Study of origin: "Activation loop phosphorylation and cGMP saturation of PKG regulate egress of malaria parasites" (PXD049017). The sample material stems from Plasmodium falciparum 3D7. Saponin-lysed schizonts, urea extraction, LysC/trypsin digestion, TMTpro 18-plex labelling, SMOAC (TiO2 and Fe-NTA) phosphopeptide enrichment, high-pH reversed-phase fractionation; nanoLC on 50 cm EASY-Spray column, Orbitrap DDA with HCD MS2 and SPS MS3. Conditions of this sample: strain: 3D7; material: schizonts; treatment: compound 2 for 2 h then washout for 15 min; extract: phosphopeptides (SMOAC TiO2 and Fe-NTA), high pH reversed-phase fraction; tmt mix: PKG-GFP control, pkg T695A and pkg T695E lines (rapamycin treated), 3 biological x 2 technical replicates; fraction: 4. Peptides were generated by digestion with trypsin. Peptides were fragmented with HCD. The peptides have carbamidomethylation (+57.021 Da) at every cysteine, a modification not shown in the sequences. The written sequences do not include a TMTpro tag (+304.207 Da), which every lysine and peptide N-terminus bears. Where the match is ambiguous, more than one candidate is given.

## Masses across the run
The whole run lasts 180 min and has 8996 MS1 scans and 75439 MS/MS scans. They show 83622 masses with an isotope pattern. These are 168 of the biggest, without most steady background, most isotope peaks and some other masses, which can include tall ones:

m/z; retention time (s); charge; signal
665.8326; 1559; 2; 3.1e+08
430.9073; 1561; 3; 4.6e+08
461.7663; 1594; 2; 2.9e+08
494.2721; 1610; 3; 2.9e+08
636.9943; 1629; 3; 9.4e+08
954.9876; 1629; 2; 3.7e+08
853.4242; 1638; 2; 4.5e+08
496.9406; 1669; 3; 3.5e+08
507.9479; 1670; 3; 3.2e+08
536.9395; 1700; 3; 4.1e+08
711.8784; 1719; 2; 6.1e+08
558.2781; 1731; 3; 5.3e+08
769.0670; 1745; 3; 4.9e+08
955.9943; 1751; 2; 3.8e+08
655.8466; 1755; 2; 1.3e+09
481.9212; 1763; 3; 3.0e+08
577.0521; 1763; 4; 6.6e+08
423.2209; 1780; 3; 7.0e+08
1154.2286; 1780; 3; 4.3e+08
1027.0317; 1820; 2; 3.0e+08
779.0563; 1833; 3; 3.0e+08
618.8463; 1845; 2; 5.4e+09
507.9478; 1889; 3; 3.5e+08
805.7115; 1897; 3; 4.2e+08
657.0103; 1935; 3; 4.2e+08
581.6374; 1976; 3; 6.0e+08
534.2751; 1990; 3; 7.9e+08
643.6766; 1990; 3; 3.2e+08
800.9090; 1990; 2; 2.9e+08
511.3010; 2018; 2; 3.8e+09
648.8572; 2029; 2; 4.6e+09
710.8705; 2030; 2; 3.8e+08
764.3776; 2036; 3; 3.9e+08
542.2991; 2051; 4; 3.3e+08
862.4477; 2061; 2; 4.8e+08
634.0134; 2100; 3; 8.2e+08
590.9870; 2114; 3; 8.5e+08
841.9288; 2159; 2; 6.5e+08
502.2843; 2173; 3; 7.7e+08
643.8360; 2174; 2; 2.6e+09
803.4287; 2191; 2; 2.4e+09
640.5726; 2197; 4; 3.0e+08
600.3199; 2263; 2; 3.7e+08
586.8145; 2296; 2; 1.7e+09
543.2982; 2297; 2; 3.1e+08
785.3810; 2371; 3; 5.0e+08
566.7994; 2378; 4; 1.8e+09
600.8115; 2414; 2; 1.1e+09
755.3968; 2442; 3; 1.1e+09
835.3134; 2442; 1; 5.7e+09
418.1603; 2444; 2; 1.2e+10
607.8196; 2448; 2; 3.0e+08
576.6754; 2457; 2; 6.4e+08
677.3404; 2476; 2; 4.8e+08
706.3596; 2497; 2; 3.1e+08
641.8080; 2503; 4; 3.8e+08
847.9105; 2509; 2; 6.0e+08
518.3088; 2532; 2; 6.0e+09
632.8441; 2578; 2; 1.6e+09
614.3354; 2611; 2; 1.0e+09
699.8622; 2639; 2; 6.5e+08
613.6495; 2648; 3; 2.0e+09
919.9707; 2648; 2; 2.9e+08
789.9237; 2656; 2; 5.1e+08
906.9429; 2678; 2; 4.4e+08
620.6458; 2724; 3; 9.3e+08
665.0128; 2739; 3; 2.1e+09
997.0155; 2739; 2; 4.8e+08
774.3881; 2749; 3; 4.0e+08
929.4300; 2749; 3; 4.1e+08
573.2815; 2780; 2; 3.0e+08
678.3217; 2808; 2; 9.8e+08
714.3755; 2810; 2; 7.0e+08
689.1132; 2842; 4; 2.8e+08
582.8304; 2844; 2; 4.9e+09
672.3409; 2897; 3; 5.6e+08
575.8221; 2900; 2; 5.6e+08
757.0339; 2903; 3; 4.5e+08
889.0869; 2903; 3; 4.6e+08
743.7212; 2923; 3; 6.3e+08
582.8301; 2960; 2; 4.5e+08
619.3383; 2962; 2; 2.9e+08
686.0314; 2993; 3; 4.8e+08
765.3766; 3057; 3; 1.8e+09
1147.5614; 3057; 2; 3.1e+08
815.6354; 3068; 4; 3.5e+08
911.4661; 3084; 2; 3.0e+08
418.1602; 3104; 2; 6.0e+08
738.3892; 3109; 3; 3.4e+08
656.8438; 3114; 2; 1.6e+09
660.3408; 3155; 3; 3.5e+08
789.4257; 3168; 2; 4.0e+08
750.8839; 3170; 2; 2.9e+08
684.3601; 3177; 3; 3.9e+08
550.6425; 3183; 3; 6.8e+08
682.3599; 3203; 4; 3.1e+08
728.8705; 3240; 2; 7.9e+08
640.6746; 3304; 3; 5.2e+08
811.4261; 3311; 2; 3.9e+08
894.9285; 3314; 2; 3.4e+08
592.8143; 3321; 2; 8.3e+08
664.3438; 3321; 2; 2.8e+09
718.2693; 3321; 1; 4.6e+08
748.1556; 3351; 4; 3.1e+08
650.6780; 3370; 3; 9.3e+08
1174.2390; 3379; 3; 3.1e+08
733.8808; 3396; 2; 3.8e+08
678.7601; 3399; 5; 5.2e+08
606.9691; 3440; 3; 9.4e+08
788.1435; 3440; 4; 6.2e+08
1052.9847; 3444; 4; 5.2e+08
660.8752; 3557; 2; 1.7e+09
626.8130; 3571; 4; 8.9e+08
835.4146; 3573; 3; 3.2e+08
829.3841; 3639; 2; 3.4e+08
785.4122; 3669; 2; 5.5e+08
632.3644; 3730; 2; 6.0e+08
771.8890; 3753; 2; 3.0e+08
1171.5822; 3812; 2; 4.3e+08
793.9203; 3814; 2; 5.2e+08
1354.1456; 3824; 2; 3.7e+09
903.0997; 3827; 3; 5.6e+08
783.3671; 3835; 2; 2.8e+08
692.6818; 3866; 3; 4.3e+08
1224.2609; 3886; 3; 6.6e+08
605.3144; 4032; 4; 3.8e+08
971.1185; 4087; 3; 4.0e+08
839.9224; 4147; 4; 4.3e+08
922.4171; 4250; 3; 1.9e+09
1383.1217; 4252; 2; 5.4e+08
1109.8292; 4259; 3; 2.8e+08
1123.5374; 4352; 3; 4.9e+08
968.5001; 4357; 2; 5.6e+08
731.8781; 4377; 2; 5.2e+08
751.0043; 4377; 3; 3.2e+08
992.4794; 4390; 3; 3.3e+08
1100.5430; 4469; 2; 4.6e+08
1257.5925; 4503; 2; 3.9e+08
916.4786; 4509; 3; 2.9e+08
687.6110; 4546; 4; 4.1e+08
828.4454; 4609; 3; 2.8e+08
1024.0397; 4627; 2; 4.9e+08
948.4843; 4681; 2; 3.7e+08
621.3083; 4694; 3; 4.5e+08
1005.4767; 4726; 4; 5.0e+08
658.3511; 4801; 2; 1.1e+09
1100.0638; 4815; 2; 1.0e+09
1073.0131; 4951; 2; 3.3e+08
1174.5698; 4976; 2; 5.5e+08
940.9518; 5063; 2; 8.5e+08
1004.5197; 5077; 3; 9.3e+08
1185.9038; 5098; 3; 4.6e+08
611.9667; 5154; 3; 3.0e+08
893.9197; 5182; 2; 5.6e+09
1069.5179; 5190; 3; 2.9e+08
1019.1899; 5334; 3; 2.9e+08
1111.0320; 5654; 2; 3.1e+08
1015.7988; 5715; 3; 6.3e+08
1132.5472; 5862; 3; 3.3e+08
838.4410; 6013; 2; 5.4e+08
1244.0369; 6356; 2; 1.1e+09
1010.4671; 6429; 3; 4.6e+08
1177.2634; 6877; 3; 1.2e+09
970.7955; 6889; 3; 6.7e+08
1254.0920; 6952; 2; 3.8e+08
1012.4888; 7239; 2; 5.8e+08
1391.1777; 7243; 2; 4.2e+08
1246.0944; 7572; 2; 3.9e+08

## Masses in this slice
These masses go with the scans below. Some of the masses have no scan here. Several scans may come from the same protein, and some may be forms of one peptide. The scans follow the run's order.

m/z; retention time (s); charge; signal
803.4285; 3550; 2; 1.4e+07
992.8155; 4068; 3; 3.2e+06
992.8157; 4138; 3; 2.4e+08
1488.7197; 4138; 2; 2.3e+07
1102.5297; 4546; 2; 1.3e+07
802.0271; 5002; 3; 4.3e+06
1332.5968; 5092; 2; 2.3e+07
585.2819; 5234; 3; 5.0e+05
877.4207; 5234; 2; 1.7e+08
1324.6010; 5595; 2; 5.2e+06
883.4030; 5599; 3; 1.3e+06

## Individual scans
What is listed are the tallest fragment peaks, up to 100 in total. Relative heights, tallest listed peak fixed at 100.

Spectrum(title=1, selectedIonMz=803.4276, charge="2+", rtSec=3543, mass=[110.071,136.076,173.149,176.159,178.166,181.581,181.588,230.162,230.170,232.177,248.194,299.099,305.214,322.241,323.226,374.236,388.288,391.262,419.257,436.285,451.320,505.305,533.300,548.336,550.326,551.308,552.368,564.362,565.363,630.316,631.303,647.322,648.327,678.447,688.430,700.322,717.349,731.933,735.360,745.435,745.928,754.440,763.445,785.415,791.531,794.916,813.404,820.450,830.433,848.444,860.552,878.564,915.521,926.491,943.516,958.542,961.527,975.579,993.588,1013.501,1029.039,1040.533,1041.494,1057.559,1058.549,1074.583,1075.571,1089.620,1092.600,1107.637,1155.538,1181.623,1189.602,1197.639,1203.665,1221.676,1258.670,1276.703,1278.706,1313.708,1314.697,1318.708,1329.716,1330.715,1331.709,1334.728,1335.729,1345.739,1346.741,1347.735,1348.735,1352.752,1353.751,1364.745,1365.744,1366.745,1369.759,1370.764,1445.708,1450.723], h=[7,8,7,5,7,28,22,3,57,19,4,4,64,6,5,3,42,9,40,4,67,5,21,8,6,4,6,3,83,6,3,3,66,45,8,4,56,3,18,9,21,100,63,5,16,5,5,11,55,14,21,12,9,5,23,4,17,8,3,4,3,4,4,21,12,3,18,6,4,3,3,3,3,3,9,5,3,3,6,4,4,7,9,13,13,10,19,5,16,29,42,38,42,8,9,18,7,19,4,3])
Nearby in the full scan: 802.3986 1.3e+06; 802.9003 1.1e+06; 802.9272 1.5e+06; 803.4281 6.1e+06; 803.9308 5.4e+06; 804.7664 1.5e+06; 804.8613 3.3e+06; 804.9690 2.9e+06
Fragment annotation: 305.214 whole tag, 391.262 a1, 419.257 b1, 451.320 y1, 505.305 a2, 533.300 b2, 548.336 y2-NH3, 565.363 y2, 630.316 b3-H2O, 631.303 b3-NH3, 648.327 b3, 678.447 y3, 717.349 b4-H3PO4, 754.440 p-H3PO4++, 791.531 y4, 794.916 p-NH3++, 830.433 b5-H3PO4, 860.552 y5-H3PO4, 943.516 b6-H3PO4, 975.579 y6-H3PO4, 1013.501 a6, 1041.494 b6, 1057.559 b7-H3PO4, 1089.620 y7-H3PO4, 1155.538 b7
Putative peptide: NNDS[+79.9663]IINK
P(correct): 0.99

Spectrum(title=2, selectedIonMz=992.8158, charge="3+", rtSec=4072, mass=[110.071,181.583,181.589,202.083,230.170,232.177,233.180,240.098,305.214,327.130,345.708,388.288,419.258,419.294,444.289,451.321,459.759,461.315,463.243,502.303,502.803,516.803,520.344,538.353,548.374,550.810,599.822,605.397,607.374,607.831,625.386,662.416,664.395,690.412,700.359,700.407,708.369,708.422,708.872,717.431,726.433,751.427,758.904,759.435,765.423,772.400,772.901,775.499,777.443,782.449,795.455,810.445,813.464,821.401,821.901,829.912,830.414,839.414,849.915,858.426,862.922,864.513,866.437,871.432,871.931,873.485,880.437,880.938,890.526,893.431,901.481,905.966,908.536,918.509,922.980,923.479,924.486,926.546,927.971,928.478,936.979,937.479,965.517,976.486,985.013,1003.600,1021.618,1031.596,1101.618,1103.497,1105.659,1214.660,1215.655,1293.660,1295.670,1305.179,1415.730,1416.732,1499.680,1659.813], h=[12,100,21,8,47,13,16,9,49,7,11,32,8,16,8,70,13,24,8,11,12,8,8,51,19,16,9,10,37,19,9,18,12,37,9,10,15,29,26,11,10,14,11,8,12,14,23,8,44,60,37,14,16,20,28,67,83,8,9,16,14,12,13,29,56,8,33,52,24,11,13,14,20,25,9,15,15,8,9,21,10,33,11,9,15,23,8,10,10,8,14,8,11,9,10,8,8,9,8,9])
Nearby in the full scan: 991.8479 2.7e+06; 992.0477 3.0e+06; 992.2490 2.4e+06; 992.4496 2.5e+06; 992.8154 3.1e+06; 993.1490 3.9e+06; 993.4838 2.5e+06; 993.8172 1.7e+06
Fragment annotation: 305.214 whole tag, 451.321 y1, 459.759 b5++, 461.315 b1, 520.344 y2-H2O, 538.353 y2, 550.810 b7-H3PO4++, 607.374 y3-H2O, 607.831 b8-H3PO4++, 625.386 y3, 700.407 b3-NH3, 708.369 b10-H3PO4++, 708.422 y4-H2O, 717.431 b3, 726.433 y4, 772.400 b11-H3PO4++, 772.901 b11-H3PO4++ isotope, 795.455 y5-H3PO4, 829.912 b12-H3PO4++, 830.414 b12-H3PO4++ isotope, 880.437 b13-H3PO4++, 880.938 b13-H3PO4++ isotope, 893.431 y5, 901.481 b5-NH3, 908.536 y6-H3PO4, 918.509 b5, 936.979 b14-H3PO4++, 1003.600 a6, 1021.618 y7-H3PO4, 1031.596 b6, 1214.660 b8-H3PO4, 1215.655 b8-H3PO4 isotope, 1415.730 b10-H3PO4, 1416.732 b10-H3PO4 isotope
Putative peptide: RQQSNIS[+79.9663]NSNQDTLLS[+79.9663]TSSK
P(correct): 0.60
Lower-ranked matches: RQQSNIS[+79.9663]NSNQDTLLSTS[+79.9663]SK, 0.20; RQQSNIS[+79.9663]NSNQDTLLST[+79.9663]SSK, 0.15

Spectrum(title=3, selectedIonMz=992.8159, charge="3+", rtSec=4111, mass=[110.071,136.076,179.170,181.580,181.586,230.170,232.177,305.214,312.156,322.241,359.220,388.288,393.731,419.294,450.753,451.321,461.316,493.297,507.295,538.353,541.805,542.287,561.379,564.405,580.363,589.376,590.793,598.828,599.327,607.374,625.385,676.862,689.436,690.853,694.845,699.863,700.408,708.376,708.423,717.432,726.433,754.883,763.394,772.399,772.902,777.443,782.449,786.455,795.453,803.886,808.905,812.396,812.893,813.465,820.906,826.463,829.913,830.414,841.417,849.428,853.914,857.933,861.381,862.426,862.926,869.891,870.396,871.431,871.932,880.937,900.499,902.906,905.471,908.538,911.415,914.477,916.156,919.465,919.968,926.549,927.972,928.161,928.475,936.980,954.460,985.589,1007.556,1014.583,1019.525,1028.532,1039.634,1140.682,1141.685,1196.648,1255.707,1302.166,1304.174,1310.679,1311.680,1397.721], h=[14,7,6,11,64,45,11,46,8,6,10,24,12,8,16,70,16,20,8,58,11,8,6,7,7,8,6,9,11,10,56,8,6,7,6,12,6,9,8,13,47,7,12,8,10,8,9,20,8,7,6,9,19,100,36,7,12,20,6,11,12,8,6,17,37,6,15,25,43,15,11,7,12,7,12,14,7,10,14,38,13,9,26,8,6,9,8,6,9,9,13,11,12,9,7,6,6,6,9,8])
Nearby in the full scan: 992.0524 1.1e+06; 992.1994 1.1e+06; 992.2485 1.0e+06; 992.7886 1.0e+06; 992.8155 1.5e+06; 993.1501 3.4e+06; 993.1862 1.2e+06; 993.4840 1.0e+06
Fragment annotation: 305.214 whole tag, 359.220 b3++, 393.731 b4-H3PO4++, 450.753 b5-H3PO4++, 451.321 y1, 461.316 b1, 507.295 b6-H3PO4++, 538.353 y2, 561.379 a2, 589.376 b2, 590.793 b7-H3PO4++, 607.374 y3-H2O, 625.385 y3, 689.436 a3, 700.408 b3-NH3, 708.423 y4-H2O, 717.432 b3, 726.433 y4, 786.455 b4-H3PO4, 795.453 y5-H2O, 813.465 y5, 869.891 b12-H3PO4++, 900.499 b5-H3PO4, 908.538 y6-H2O, 926.549 y6, 1039.634 y7, 1140.682 y8, 1141.685 y8 isotope, 1255.707 y9
Putative peptide: RQQS[+79.9663]NIS[+79.9663]NSNQDTLLSTSSK
P(correct): 0.90
Lower-ranked matches: RQQS[+79.9663]NISNS[+79.9663]NQDTLLSTSSK, 0.05

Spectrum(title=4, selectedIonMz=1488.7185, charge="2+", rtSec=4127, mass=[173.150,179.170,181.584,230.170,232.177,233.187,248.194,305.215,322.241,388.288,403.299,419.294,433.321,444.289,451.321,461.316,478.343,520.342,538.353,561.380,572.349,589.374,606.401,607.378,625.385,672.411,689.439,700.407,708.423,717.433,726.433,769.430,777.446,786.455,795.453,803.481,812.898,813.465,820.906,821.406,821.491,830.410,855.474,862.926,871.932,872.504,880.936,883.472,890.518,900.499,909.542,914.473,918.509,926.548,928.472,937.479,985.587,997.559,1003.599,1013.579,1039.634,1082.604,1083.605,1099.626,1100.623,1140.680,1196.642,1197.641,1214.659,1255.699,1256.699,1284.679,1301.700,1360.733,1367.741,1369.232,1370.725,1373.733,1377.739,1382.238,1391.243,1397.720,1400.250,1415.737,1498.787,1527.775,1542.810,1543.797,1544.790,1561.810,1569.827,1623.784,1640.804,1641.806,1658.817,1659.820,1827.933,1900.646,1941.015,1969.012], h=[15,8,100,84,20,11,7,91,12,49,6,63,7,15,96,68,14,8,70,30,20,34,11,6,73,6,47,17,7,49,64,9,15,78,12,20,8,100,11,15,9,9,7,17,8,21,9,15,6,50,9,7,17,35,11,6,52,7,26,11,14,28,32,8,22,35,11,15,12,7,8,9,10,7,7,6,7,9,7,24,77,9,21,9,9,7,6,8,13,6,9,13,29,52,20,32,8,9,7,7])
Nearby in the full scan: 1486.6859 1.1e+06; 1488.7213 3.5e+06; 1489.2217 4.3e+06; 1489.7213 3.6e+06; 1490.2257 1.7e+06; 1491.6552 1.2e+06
Fragment annotation: 305.215 whole tag, 433.321 a1, 451.321 y1, 461.316 b1, 520.342 y2-H2O, 538.353 y2, 561.380 a2, 572.349 b2-NH3, 589.374 b2, 607.378 y3-H2O, 625.385 y3, 689.439 a3, 700.407 b3-NH3, 708.423 y4-H2O, 717.433 b3, 726.433 y4, 786.455 b4-H2O, 795.453 y5-H2O, 813.465 y5, 890.518 a5, 900.499 b5-H2O, 918.509 b5, 926.548 y6, 1013.579 b6-H2O, 1039.634 y7, 1100.623 b7-H3PO4, 1214.659 b8-H3PO4, 1301.700 b9-H3PO4, 1415.737 b10-H3PO4, 1543.797 b11-H3PO4, 1544.790 b11-H3PO4 isotope, 1658.817 b12-H3PO4, 1659.820 b12-H3PO4 isotope
Putative peptide: RQQSNIS[+79.9663]NSNQDT[+79.9663]LLSTSSK
P(correct): 0.40
Lower-ranked matches: RQQSNIS[+79.9663]NS[+79.9663]NQDTLLSTSSK, 0.30; RQQSNISNS[+79.9663]NQDT[+79.9663]LLSTSSK, 0.15; RQQS[+79.9663]NISNSNQDT[+79.9663]LLSTSSK, 0.05

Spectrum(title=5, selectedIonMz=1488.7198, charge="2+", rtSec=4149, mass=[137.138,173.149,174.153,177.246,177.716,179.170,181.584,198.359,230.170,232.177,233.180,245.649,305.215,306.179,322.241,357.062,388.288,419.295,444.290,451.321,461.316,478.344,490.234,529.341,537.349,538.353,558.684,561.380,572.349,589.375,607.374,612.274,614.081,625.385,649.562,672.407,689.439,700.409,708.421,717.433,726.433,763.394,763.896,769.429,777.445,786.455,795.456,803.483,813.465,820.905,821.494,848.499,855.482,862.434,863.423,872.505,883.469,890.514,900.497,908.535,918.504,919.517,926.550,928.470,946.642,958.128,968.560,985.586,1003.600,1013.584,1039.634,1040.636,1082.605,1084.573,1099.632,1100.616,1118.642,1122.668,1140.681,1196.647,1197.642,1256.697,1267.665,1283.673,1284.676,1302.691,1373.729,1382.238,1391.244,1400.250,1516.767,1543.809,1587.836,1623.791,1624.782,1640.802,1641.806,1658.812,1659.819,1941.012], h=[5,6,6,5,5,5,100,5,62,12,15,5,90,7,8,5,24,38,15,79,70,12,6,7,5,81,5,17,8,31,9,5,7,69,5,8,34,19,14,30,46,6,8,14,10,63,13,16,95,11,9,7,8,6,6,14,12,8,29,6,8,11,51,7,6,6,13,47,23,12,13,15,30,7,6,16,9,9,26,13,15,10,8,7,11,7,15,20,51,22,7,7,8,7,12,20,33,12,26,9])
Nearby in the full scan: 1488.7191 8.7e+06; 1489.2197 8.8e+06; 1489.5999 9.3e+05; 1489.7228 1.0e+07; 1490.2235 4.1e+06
Fragment annotation: 305.215 whole tag, 451.321 y1, 461.316 b1, 538.353 y2, 561.380 a2, 572.349 b2-NH3, 589.375 b2, 607.374 y3-H2O, 625.385 y3, 689.439 a3, 700.409 b3-NH3, 708.421 y4-H2O, 717.433 b3, 726.433 y4, 786.455 b4-H3PO4, 795.456 y5-H2O, 813.465 y5, 900.497 b5-H3PO4, 908.535 y6-H2O, 926.550 y6, 1013.584 b6-H3PO4, 1039.634 y7, 1040.636 y7 isotope, 1100.616 b7-H3PO4, 1122.668 y8-H3PO4, 1658.812 b12-H3PO4
Putative peptide: RQQS[+79.9663]NISNSNQDT[+79.9663]LLSTSSK
P(correct): 0.25
Lower-ranked matches: RQQSNIS[+79.9663]NSNQDT[+79.9663]LLSTSSK, 0.20; RQQS[+79.9663]NISNS[+79.9663]NQDTLLSTSSK, 0.20; RQQSNISNS[+79.9663]NQDT[+79.9663]LLSTSSK, 0.20

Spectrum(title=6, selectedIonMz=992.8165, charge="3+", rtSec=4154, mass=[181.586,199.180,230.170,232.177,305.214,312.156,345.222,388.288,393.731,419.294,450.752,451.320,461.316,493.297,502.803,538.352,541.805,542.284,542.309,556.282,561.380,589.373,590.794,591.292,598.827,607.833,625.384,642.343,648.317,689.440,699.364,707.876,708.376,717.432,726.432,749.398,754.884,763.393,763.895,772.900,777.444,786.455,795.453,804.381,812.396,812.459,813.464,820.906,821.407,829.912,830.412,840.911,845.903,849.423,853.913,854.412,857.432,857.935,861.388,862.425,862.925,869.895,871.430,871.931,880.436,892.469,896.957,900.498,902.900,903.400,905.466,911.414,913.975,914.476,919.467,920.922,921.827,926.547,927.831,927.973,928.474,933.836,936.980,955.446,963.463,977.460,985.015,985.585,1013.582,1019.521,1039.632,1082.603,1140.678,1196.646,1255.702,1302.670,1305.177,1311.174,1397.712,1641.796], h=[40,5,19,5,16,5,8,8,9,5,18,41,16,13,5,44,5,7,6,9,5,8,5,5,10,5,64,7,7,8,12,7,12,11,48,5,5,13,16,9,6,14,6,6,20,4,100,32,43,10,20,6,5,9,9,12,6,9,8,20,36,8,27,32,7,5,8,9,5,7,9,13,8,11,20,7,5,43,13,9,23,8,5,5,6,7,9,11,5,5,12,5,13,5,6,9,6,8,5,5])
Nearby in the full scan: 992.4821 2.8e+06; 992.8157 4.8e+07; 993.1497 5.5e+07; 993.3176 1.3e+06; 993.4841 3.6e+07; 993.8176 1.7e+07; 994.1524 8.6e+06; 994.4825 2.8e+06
The same precursor as scan 3. Recurring here: scan 3's y2, y3, y4, y5, y6, y7, y8 and y9.
Fragment annotation: 305.214 whole tag, 393.731 b4-H3PO4++, 450.752 b5-H3PO4++, 451.320 y1, 461.316 b1, 538.352 y2, 556.282 b6++, 561.380 a2, 589.373 b2, 590.794 b7-H3PO4++, 591.292 b7-H3PO4++ isotope, 625.384 y3, 689.440 a3, 717.432 b3, 726.432 y4, 786.455 b4-H3PO4, 795.453 y5-H2O, 813.464 y5, 869.895 b12-H3PO4++, 900.498 b5-H3PO4, 926.547 y6, 1013.582 b6-H3PO4, 1039.632 y7, 1140.678 y8, 1255.702 y9
Putative peptide: RQQS[+79.9663]NIS[+79.9663]NSNQDTLLSTSSK
P(correct): 0.70
Lower-ranked matches: RQQS[+79.9663]NISNS[+79.9663]NQDTLLSTSSK, 0.30

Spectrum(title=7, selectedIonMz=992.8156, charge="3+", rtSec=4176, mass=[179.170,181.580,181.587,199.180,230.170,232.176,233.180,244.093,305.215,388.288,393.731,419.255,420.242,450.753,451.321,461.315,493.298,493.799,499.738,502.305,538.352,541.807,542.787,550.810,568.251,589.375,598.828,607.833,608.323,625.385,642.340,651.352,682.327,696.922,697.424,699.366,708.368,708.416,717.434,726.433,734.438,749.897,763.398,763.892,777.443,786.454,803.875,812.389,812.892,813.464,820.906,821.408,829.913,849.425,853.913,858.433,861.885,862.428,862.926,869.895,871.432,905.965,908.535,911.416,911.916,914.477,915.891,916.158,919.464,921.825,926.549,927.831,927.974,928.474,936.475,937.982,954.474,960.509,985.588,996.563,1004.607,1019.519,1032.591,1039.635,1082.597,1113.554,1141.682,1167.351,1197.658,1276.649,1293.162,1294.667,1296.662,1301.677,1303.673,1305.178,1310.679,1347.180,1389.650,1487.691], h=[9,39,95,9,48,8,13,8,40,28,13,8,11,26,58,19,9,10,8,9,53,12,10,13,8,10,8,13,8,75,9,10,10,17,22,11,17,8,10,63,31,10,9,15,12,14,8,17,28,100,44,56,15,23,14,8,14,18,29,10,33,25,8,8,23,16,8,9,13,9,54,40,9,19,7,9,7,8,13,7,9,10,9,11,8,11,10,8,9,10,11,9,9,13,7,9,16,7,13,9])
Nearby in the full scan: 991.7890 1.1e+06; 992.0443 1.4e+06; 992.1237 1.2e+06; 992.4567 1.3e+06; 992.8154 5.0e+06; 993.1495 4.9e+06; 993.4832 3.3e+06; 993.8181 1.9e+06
Same precursor as scan 3. A modification may sit on another residue here, which would move the fragments between the two sites. Shared peaks include that scan's b3, y1, y2, y3, y4, y5, y6 and y7.
Fragment annotation: 305.215 whole tag, 393.731 b4-H3PO4++, 450.753 b5-H3PO4++, 451.321 y1, 461.315 b1, 499.738 b5++, 538.352 y2, 550.810 b7-H3PO4++, 589.375 b2, 607.833 b8-H3PO4++, 625.385 y3, 651.352 b9-H3PO4++, 708.368 b10-H3PO4++, 708.416 y4-H2O, 717.434 b3, 726.433 y4, 786.454 b4-H3PO4, 812.389 b11-H2O++, 812.892 b11-H2O++ isotope, 813.464 y5, 829.913 b12-H3PO4++, 869.895 b12-H2O++, 908.535 y6-H2O, 926.549 y6, 1039.635 y7
Putative peptide: RQQS[+79.9663]NISNSNQDT[+79.9663]LLSTSSK
P(correct): 0.95

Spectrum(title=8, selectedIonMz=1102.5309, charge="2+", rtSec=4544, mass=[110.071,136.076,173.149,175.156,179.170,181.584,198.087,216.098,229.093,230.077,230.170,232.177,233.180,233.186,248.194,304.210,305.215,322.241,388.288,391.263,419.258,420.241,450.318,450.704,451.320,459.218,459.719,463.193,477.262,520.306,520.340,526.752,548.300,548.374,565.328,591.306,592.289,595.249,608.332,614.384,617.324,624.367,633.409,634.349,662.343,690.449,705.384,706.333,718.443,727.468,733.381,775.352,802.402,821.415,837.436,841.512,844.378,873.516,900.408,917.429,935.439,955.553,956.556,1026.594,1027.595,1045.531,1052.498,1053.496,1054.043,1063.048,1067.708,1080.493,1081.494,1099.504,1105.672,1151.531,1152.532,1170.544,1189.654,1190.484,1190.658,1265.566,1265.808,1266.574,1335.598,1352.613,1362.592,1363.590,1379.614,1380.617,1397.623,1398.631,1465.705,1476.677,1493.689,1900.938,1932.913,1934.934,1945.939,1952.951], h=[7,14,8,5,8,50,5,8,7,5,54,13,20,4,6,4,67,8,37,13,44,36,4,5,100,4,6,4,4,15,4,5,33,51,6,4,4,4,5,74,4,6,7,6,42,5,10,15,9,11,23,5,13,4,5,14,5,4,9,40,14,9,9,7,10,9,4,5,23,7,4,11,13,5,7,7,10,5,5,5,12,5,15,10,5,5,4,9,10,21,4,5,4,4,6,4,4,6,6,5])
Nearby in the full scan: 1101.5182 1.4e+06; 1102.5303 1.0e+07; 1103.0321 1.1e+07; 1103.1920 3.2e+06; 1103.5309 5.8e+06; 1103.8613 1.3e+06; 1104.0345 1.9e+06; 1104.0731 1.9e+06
Fragment annotation: 136.076 imm. Y, 305.215 whole tag, 391.263 a1, 419.258 b1, 451.320 y1, 463.193 internal YANN, 520.306 a2, 548.300 b2, 614.384 y2, 634.349 a3, 662.343 b3, 705.384 a4, 727.468 y3, 733.381 b4, 802.402 b5-H3PO4, 841.512 y4, 917.429 b6-H3PO4, 955.553 y5, 956.556 y5 isotope, 1026.594 y6, 1080.493 b7-H3PO4, 1081.494 b7-H3PO4 isotope, 1151.531 b8-H3PO4, 1152.532 b8-H3PO4 isotope, 1189.654 y7, 1265.566 b9-H3PO4, 1379.614 b10-H3PO4
Putative peptide: NENAS[+79.9663]DYANNIYK
P(correct): 0.99

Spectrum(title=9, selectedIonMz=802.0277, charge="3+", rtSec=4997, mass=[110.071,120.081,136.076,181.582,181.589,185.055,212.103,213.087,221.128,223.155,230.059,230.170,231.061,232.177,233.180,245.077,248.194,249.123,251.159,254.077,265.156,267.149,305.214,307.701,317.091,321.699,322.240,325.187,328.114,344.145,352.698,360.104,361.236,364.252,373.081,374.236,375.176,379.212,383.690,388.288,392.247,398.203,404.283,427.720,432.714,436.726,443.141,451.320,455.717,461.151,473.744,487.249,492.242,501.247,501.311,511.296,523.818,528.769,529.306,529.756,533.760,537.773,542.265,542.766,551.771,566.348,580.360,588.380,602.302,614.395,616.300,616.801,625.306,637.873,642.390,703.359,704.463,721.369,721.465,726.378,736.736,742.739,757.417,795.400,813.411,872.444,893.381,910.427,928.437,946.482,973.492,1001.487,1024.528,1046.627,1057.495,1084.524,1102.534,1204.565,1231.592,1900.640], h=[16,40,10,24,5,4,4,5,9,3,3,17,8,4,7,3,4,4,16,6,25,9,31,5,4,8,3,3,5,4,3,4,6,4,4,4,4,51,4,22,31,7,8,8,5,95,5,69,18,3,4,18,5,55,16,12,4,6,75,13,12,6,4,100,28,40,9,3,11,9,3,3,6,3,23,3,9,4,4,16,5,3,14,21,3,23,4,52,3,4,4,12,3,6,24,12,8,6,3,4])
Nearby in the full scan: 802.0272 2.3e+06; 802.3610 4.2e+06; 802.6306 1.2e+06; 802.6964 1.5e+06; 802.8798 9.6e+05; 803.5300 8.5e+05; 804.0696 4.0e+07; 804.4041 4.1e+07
Fragment annotation: 110.071 imm. H, 120.081 imm. F, 221.128 internal TF-CO, 231.061 internal DD, 245.077 internal DE, 249.123 internal TF, 265.156 b2++, 305.214 whole tag, 321.699 b3++, 344.145 internal IDD, 360.104 internal DDE, 364.252 a1, 379.212 b4++, 392.247 b1, 398.203 y4-H3PO4++, 427.720 b5-H2O++, 436.726 b5++, 451.320 y1, 455.717 y5-H3PO4++, 461.151 internal DDET, 492.242 b6-H2O++, 501.247 b6++, 501.311 a2, 511.296 b2-H2O, 529.306 b2, 542.766 b7-H2O++, 551.771 b7++, 566.348 y2, 614.395 a3, 616.300 b8-H2O++, 616.801 b8-H2O++ isotope, 625.306 b8++, 642.390 b3, 726.378 y3, 757.417 b4, 795.400 y4-H3PO4, 872.444 b5, 893.381 y4, 910.427 y5-H3PO4, 973.492 a6, 1001.487 b6, 1057.495 y6-H3PO4, 1084.524 b7-H2O, 1102.534 b7, 1204.565 y7-H3PO4, 1231.592 b8-H2O
Putative peptide: SHIDDETFFDS[+79.9663]CDK
P(correct): 0.99

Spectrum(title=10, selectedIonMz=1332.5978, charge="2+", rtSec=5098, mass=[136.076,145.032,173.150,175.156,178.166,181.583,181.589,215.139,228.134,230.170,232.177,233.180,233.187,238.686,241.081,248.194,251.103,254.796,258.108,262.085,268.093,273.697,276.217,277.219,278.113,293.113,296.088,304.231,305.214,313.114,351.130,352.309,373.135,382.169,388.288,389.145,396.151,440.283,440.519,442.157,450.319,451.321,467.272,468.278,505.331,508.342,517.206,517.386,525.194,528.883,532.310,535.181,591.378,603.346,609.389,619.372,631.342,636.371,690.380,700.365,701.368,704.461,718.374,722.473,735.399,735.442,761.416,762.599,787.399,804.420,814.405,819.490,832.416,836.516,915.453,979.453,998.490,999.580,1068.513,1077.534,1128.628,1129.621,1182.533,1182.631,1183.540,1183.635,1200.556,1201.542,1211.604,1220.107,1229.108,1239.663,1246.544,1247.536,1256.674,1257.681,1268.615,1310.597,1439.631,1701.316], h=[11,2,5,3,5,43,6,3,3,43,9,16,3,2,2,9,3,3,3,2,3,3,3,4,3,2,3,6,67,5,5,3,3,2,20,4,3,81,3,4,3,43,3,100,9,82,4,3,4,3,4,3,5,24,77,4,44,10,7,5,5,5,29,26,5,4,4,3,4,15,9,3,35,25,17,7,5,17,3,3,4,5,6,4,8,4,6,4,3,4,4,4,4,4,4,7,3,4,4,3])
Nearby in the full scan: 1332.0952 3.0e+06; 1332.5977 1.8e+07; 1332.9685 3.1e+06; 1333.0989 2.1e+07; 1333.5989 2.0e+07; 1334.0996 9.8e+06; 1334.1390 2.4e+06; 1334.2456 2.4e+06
Fragment annotation: 136.076 imm. Y, 215.139 internal IT, 228.134 internal NI, 251.103 internal YS, 258.108 internal QE, 262.085 internal NM[+15.9949], 278.113 internal YN, 293.113 internal EY, 305.214 whole tag, 373.135 internal DQE, 440.283 a1, 451.321 y1, 468.278 b1, 508.342 y2, 591.378 y3-H2O, 603.346 a2, 609.389 y3, 631.342 b2, 690.380 a3, 700.365 b3-H2O, 704.461 y4-H2O, 718.374 b3, 722.473 y4, 804.420 a4, 814.405 b4-H2O, 819.490 y5-NH3, 832.416 b4, 836.516 y5, 915.453 b5-CH4SO, 979.453 b5, 999.580 y6, 1128.628 y7, 1239.663 y8-NH3, 1256.674 y8
Putative peptide: YYSNM[+15.9949]M[+15.9949]S[+79.9663]DQEYNITGK
P(correct): 0.99

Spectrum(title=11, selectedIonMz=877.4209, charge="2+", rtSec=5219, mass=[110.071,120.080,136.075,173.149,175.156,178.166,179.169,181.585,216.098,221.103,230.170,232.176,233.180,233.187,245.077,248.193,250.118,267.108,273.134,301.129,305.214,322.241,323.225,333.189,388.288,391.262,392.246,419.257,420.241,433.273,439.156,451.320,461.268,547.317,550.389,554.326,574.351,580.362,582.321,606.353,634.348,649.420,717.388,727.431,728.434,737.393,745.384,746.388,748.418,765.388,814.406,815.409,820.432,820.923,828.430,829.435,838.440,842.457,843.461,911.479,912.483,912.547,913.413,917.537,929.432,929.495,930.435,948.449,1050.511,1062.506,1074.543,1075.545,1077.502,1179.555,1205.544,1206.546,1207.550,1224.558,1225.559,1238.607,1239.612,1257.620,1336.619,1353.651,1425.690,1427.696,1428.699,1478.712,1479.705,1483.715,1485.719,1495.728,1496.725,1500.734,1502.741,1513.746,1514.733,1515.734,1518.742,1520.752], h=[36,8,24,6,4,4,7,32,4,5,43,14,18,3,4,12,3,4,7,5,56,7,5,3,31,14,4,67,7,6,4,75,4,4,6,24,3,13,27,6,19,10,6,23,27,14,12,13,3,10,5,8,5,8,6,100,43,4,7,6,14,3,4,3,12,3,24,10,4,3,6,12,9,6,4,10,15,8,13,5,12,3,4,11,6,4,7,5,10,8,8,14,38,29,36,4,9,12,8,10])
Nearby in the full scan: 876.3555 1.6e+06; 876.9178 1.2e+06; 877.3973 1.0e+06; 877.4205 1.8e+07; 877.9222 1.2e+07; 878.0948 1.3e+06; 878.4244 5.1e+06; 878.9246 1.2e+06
Fragment annotation: 120.080 imm. F, 136.075 imm. Y, 305.214 whole tag, 391.262 a1, 419.257 b1, 451.320 y1, 554.326 a2, 580.362 y2, 582.321 b2, 717.388 a3, 727.431 y3, 745.384 b3, 814.406 b4-H3PO4, 828.430 p-H3PO4++, 842.457 y4, 911.479 y5-H3PO4, 929.432 b5-H3PO4, 1074.543 y6-H3PO4, 1205.544 b7-H3PO4
Putative peptide: NYYS[+79.9663]DFEK
P(correct): 0.99

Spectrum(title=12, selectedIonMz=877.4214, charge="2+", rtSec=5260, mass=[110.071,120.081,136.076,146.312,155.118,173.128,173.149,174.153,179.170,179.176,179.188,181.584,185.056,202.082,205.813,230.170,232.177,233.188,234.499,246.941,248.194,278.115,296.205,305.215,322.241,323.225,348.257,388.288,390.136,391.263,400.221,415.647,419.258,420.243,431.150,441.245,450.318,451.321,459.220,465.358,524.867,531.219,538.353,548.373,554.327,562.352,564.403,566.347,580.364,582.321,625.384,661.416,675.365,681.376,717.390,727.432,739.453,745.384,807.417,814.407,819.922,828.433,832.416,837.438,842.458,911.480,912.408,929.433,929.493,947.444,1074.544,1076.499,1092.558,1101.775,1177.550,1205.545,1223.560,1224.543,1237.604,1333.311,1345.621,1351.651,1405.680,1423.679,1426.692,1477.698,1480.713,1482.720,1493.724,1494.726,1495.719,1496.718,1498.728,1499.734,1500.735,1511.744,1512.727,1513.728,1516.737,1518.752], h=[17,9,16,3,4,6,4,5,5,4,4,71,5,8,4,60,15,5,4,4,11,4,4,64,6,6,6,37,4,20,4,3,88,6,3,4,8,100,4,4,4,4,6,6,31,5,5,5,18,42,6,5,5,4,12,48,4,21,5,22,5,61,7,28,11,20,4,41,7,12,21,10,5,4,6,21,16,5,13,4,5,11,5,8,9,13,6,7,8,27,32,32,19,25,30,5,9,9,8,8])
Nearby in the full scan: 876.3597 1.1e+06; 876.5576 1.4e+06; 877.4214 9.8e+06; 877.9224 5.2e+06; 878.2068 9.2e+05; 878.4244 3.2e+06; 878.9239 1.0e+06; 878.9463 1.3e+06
The same precursor as scan 11. Recurring here: scan 11's b1, b2, b3, y1, y2, y3 and y4.
Fragment annotation: 120.081 imm. F, 136.076 imm. Y, 305.215 whole tag, 391.263 a1, 419.258 b1, 451.321 y1, 554.327 a2, 562.352 y2-H2O, 580.364 y2, 582.321 b2, 717.390 a3, 727.432 y3, 745.384 b3, 814.407 b4-H3PO4, 828.433 p-H3PO4++, 842.458 y4, 911.480 y5-H3PO4, 929.433 b5-H3PO4, 1074.544 y6-H3PO4, 1076.499 b6-H3PO4, 1205.545 b7-H3PO4, 1237.604 y7-H3PO4
Putative peptide: NYYS[+79.9663]DFEK
P(correct): 0.99

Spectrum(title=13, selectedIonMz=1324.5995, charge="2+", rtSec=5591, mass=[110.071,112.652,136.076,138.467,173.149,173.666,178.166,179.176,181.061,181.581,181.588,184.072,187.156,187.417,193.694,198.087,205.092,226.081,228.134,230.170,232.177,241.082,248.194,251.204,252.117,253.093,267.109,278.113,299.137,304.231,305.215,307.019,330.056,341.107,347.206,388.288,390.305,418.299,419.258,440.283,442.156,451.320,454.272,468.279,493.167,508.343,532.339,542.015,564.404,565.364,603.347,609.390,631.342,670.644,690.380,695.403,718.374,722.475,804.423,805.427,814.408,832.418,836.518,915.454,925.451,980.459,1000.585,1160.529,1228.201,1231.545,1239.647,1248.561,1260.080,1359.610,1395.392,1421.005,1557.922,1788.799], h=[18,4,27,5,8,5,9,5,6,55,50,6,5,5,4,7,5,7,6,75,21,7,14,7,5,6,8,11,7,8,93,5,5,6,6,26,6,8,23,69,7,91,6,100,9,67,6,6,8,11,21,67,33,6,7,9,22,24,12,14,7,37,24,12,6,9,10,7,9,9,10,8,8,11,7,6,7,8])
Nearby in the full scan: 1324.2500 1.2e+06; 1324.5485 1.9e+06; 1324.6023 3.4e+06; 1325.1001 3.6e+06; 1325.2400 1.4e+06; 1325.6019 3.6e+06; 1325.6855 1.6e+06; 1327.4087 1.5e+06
Relative to scan 10, this peptide measures about 16.00 Da lighter. The peaks in common include scan 10's b2, b3, b4, y1, y2, y3, y4 and y5.
Fragment annotation: 136.076 imm. Y, 228.134 internal NI, 278.113 internal YN, 305.215 whole tag, 440.283 a1, 451.320 y1, 468.279 b1, 508.343 y2, 603.347 a2, 609.390 y3, 631.342 b2, 690.380 a3, 718.374 b3, 722.475 y4, 804.423 a4, 814.408 b4-H2O, 832.418 b4, 836.518 y5, 915.454 b5-CH4SO, 1239.647 y8-NH3
Putative peptide: YYSNM[+15.9949]MS[+79.9663]DQEYNITGK
P(correct): 0.50
Lower-ranked matches: YYSNMM[+15.9949]S[+79.9663]DQEYNITGK, 0.45

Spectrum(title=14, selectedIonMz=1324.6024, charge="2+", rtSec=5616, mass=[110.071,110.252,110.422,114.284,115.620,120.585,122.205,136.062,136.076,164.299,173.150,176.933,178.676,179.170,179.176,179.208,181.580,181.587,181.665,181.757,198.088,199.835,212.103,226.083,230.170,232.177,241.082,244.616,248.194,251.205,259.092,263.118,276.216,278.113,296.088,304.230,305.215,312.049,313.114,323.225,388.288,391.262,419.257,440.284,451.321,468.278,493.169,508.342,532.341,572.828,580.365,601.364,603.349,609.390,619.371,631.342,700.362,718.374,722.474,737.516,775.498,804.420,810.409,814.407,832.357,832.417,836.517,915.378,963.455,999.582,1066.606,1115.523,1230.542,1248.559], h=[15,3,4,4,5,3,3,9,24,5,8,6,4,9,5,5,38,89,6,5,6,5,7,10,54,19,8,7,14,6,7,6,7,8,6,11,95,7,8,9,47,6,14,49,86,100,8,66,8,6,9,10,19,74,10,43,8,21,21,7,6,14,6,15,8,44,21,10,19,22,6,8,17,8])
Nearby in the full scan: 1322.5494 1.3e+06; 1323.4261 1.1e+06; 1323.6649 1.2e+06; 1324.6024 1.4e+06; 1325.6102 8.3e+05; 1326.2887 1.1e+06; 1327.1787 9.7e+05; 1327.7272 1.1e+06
Against scan 10, the neutral mass is about 15.99 Da lighter. The peaks in common include that scan's b3, b4, y1, y2, y3, y4, y5 and y6. Shifted by that mass: scan 10's b5 to 963.455.
Fragment annotation: 136.076 imm. Y, 278.113 internal YN, 305.215 whole tag, 440.284 a1, 451.321 y1, 468.278 b1, 508.342 y2, 603.349 a2, 609.390 y3, 631.342 b2, 700.362 b3-H2O, 718.374 b3, 722.474 y4, 804.420 a4, 814.407 b4-H2O, 832.417 b4, 836.517 y5, 963.455 b5, 999.582 y6
Putative peptide: YYSNMM[+15.9949]S[+79.9663]DQEYNITGK
P(correct): 0.98

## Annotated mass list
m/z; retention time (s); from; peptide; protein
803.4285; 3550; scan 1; NNDS[+79.9663]IINK; diacylglycerol kinase (ATP) (Q8I2K9)
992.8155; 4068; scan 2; RQQSNIS[+79.9663]NSNQDTLLS[+79.9663]TSSK (site uncertain); Dynamin-like protein (Q8IHR4)
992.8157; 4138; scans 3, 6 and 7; RQQS[+79.9663]NISNSNQDT[+79.9663]LLSTSSK; Dynamin-like protein (Q8IHR4)
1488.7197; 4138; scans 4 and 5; RQQSNIS[+79.9663]NSNQDT[+79.9663]LLSTSSK (site uncertain); Dynamin-like protein (Q8IHR4)
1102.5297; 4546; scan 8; NENAS[+79.9663]DYANNIYK; diacylglycerol kinase (ATP) (Q8I2K9)
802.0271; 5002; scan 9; SHIDDETFFDS[+79.9663]CDK; diacylglycerol kinase (ATP) (Q8I2K9)
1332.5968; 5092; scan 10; YYSNM[+15.9949]M[+15.9949]S[+79.9663]DQEYNITGK; Dynamin-like protein (Q8IHR4)
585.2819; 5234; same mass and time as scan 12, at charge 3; NYYS[+79.9663]DFEK; diacylglycerol kinase (ATP) (Q8I2K9)
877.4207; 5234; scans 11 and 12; NYYS[+79.9663]DFEK; diacylglycerol kinase (ATP) (Q8I2K9)
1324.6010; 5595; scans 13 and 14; YYSNMM[+15.9949]S[+79.9663]DQEYNITGK; Dynamin-like protein (Q8IHR4)
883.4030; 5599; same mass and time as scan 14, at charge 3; YYSNMM[+15.9949]S[+79.9663]DQEYNITGK; Dynamin-like protein (Q8IHR4)

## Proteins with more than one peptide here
- Scans 1, 8, 9, 11 and 12: 4 peptides of diacylglycerol kinase (ATP) (PF3D7_0930500, Q8I2K9). These scans cover residues 899-912, 1115-1122, 1162-1169 and 1244-1256 of its 1360 residues.
- Scans 2, 3, 4, 5, 6, 7, 10, 13 and 14: 2 peptides of Dynamin-like protein (PF3D7_1145400, Q8IHR4). These scans cover residues 554-589 of its 837 residues.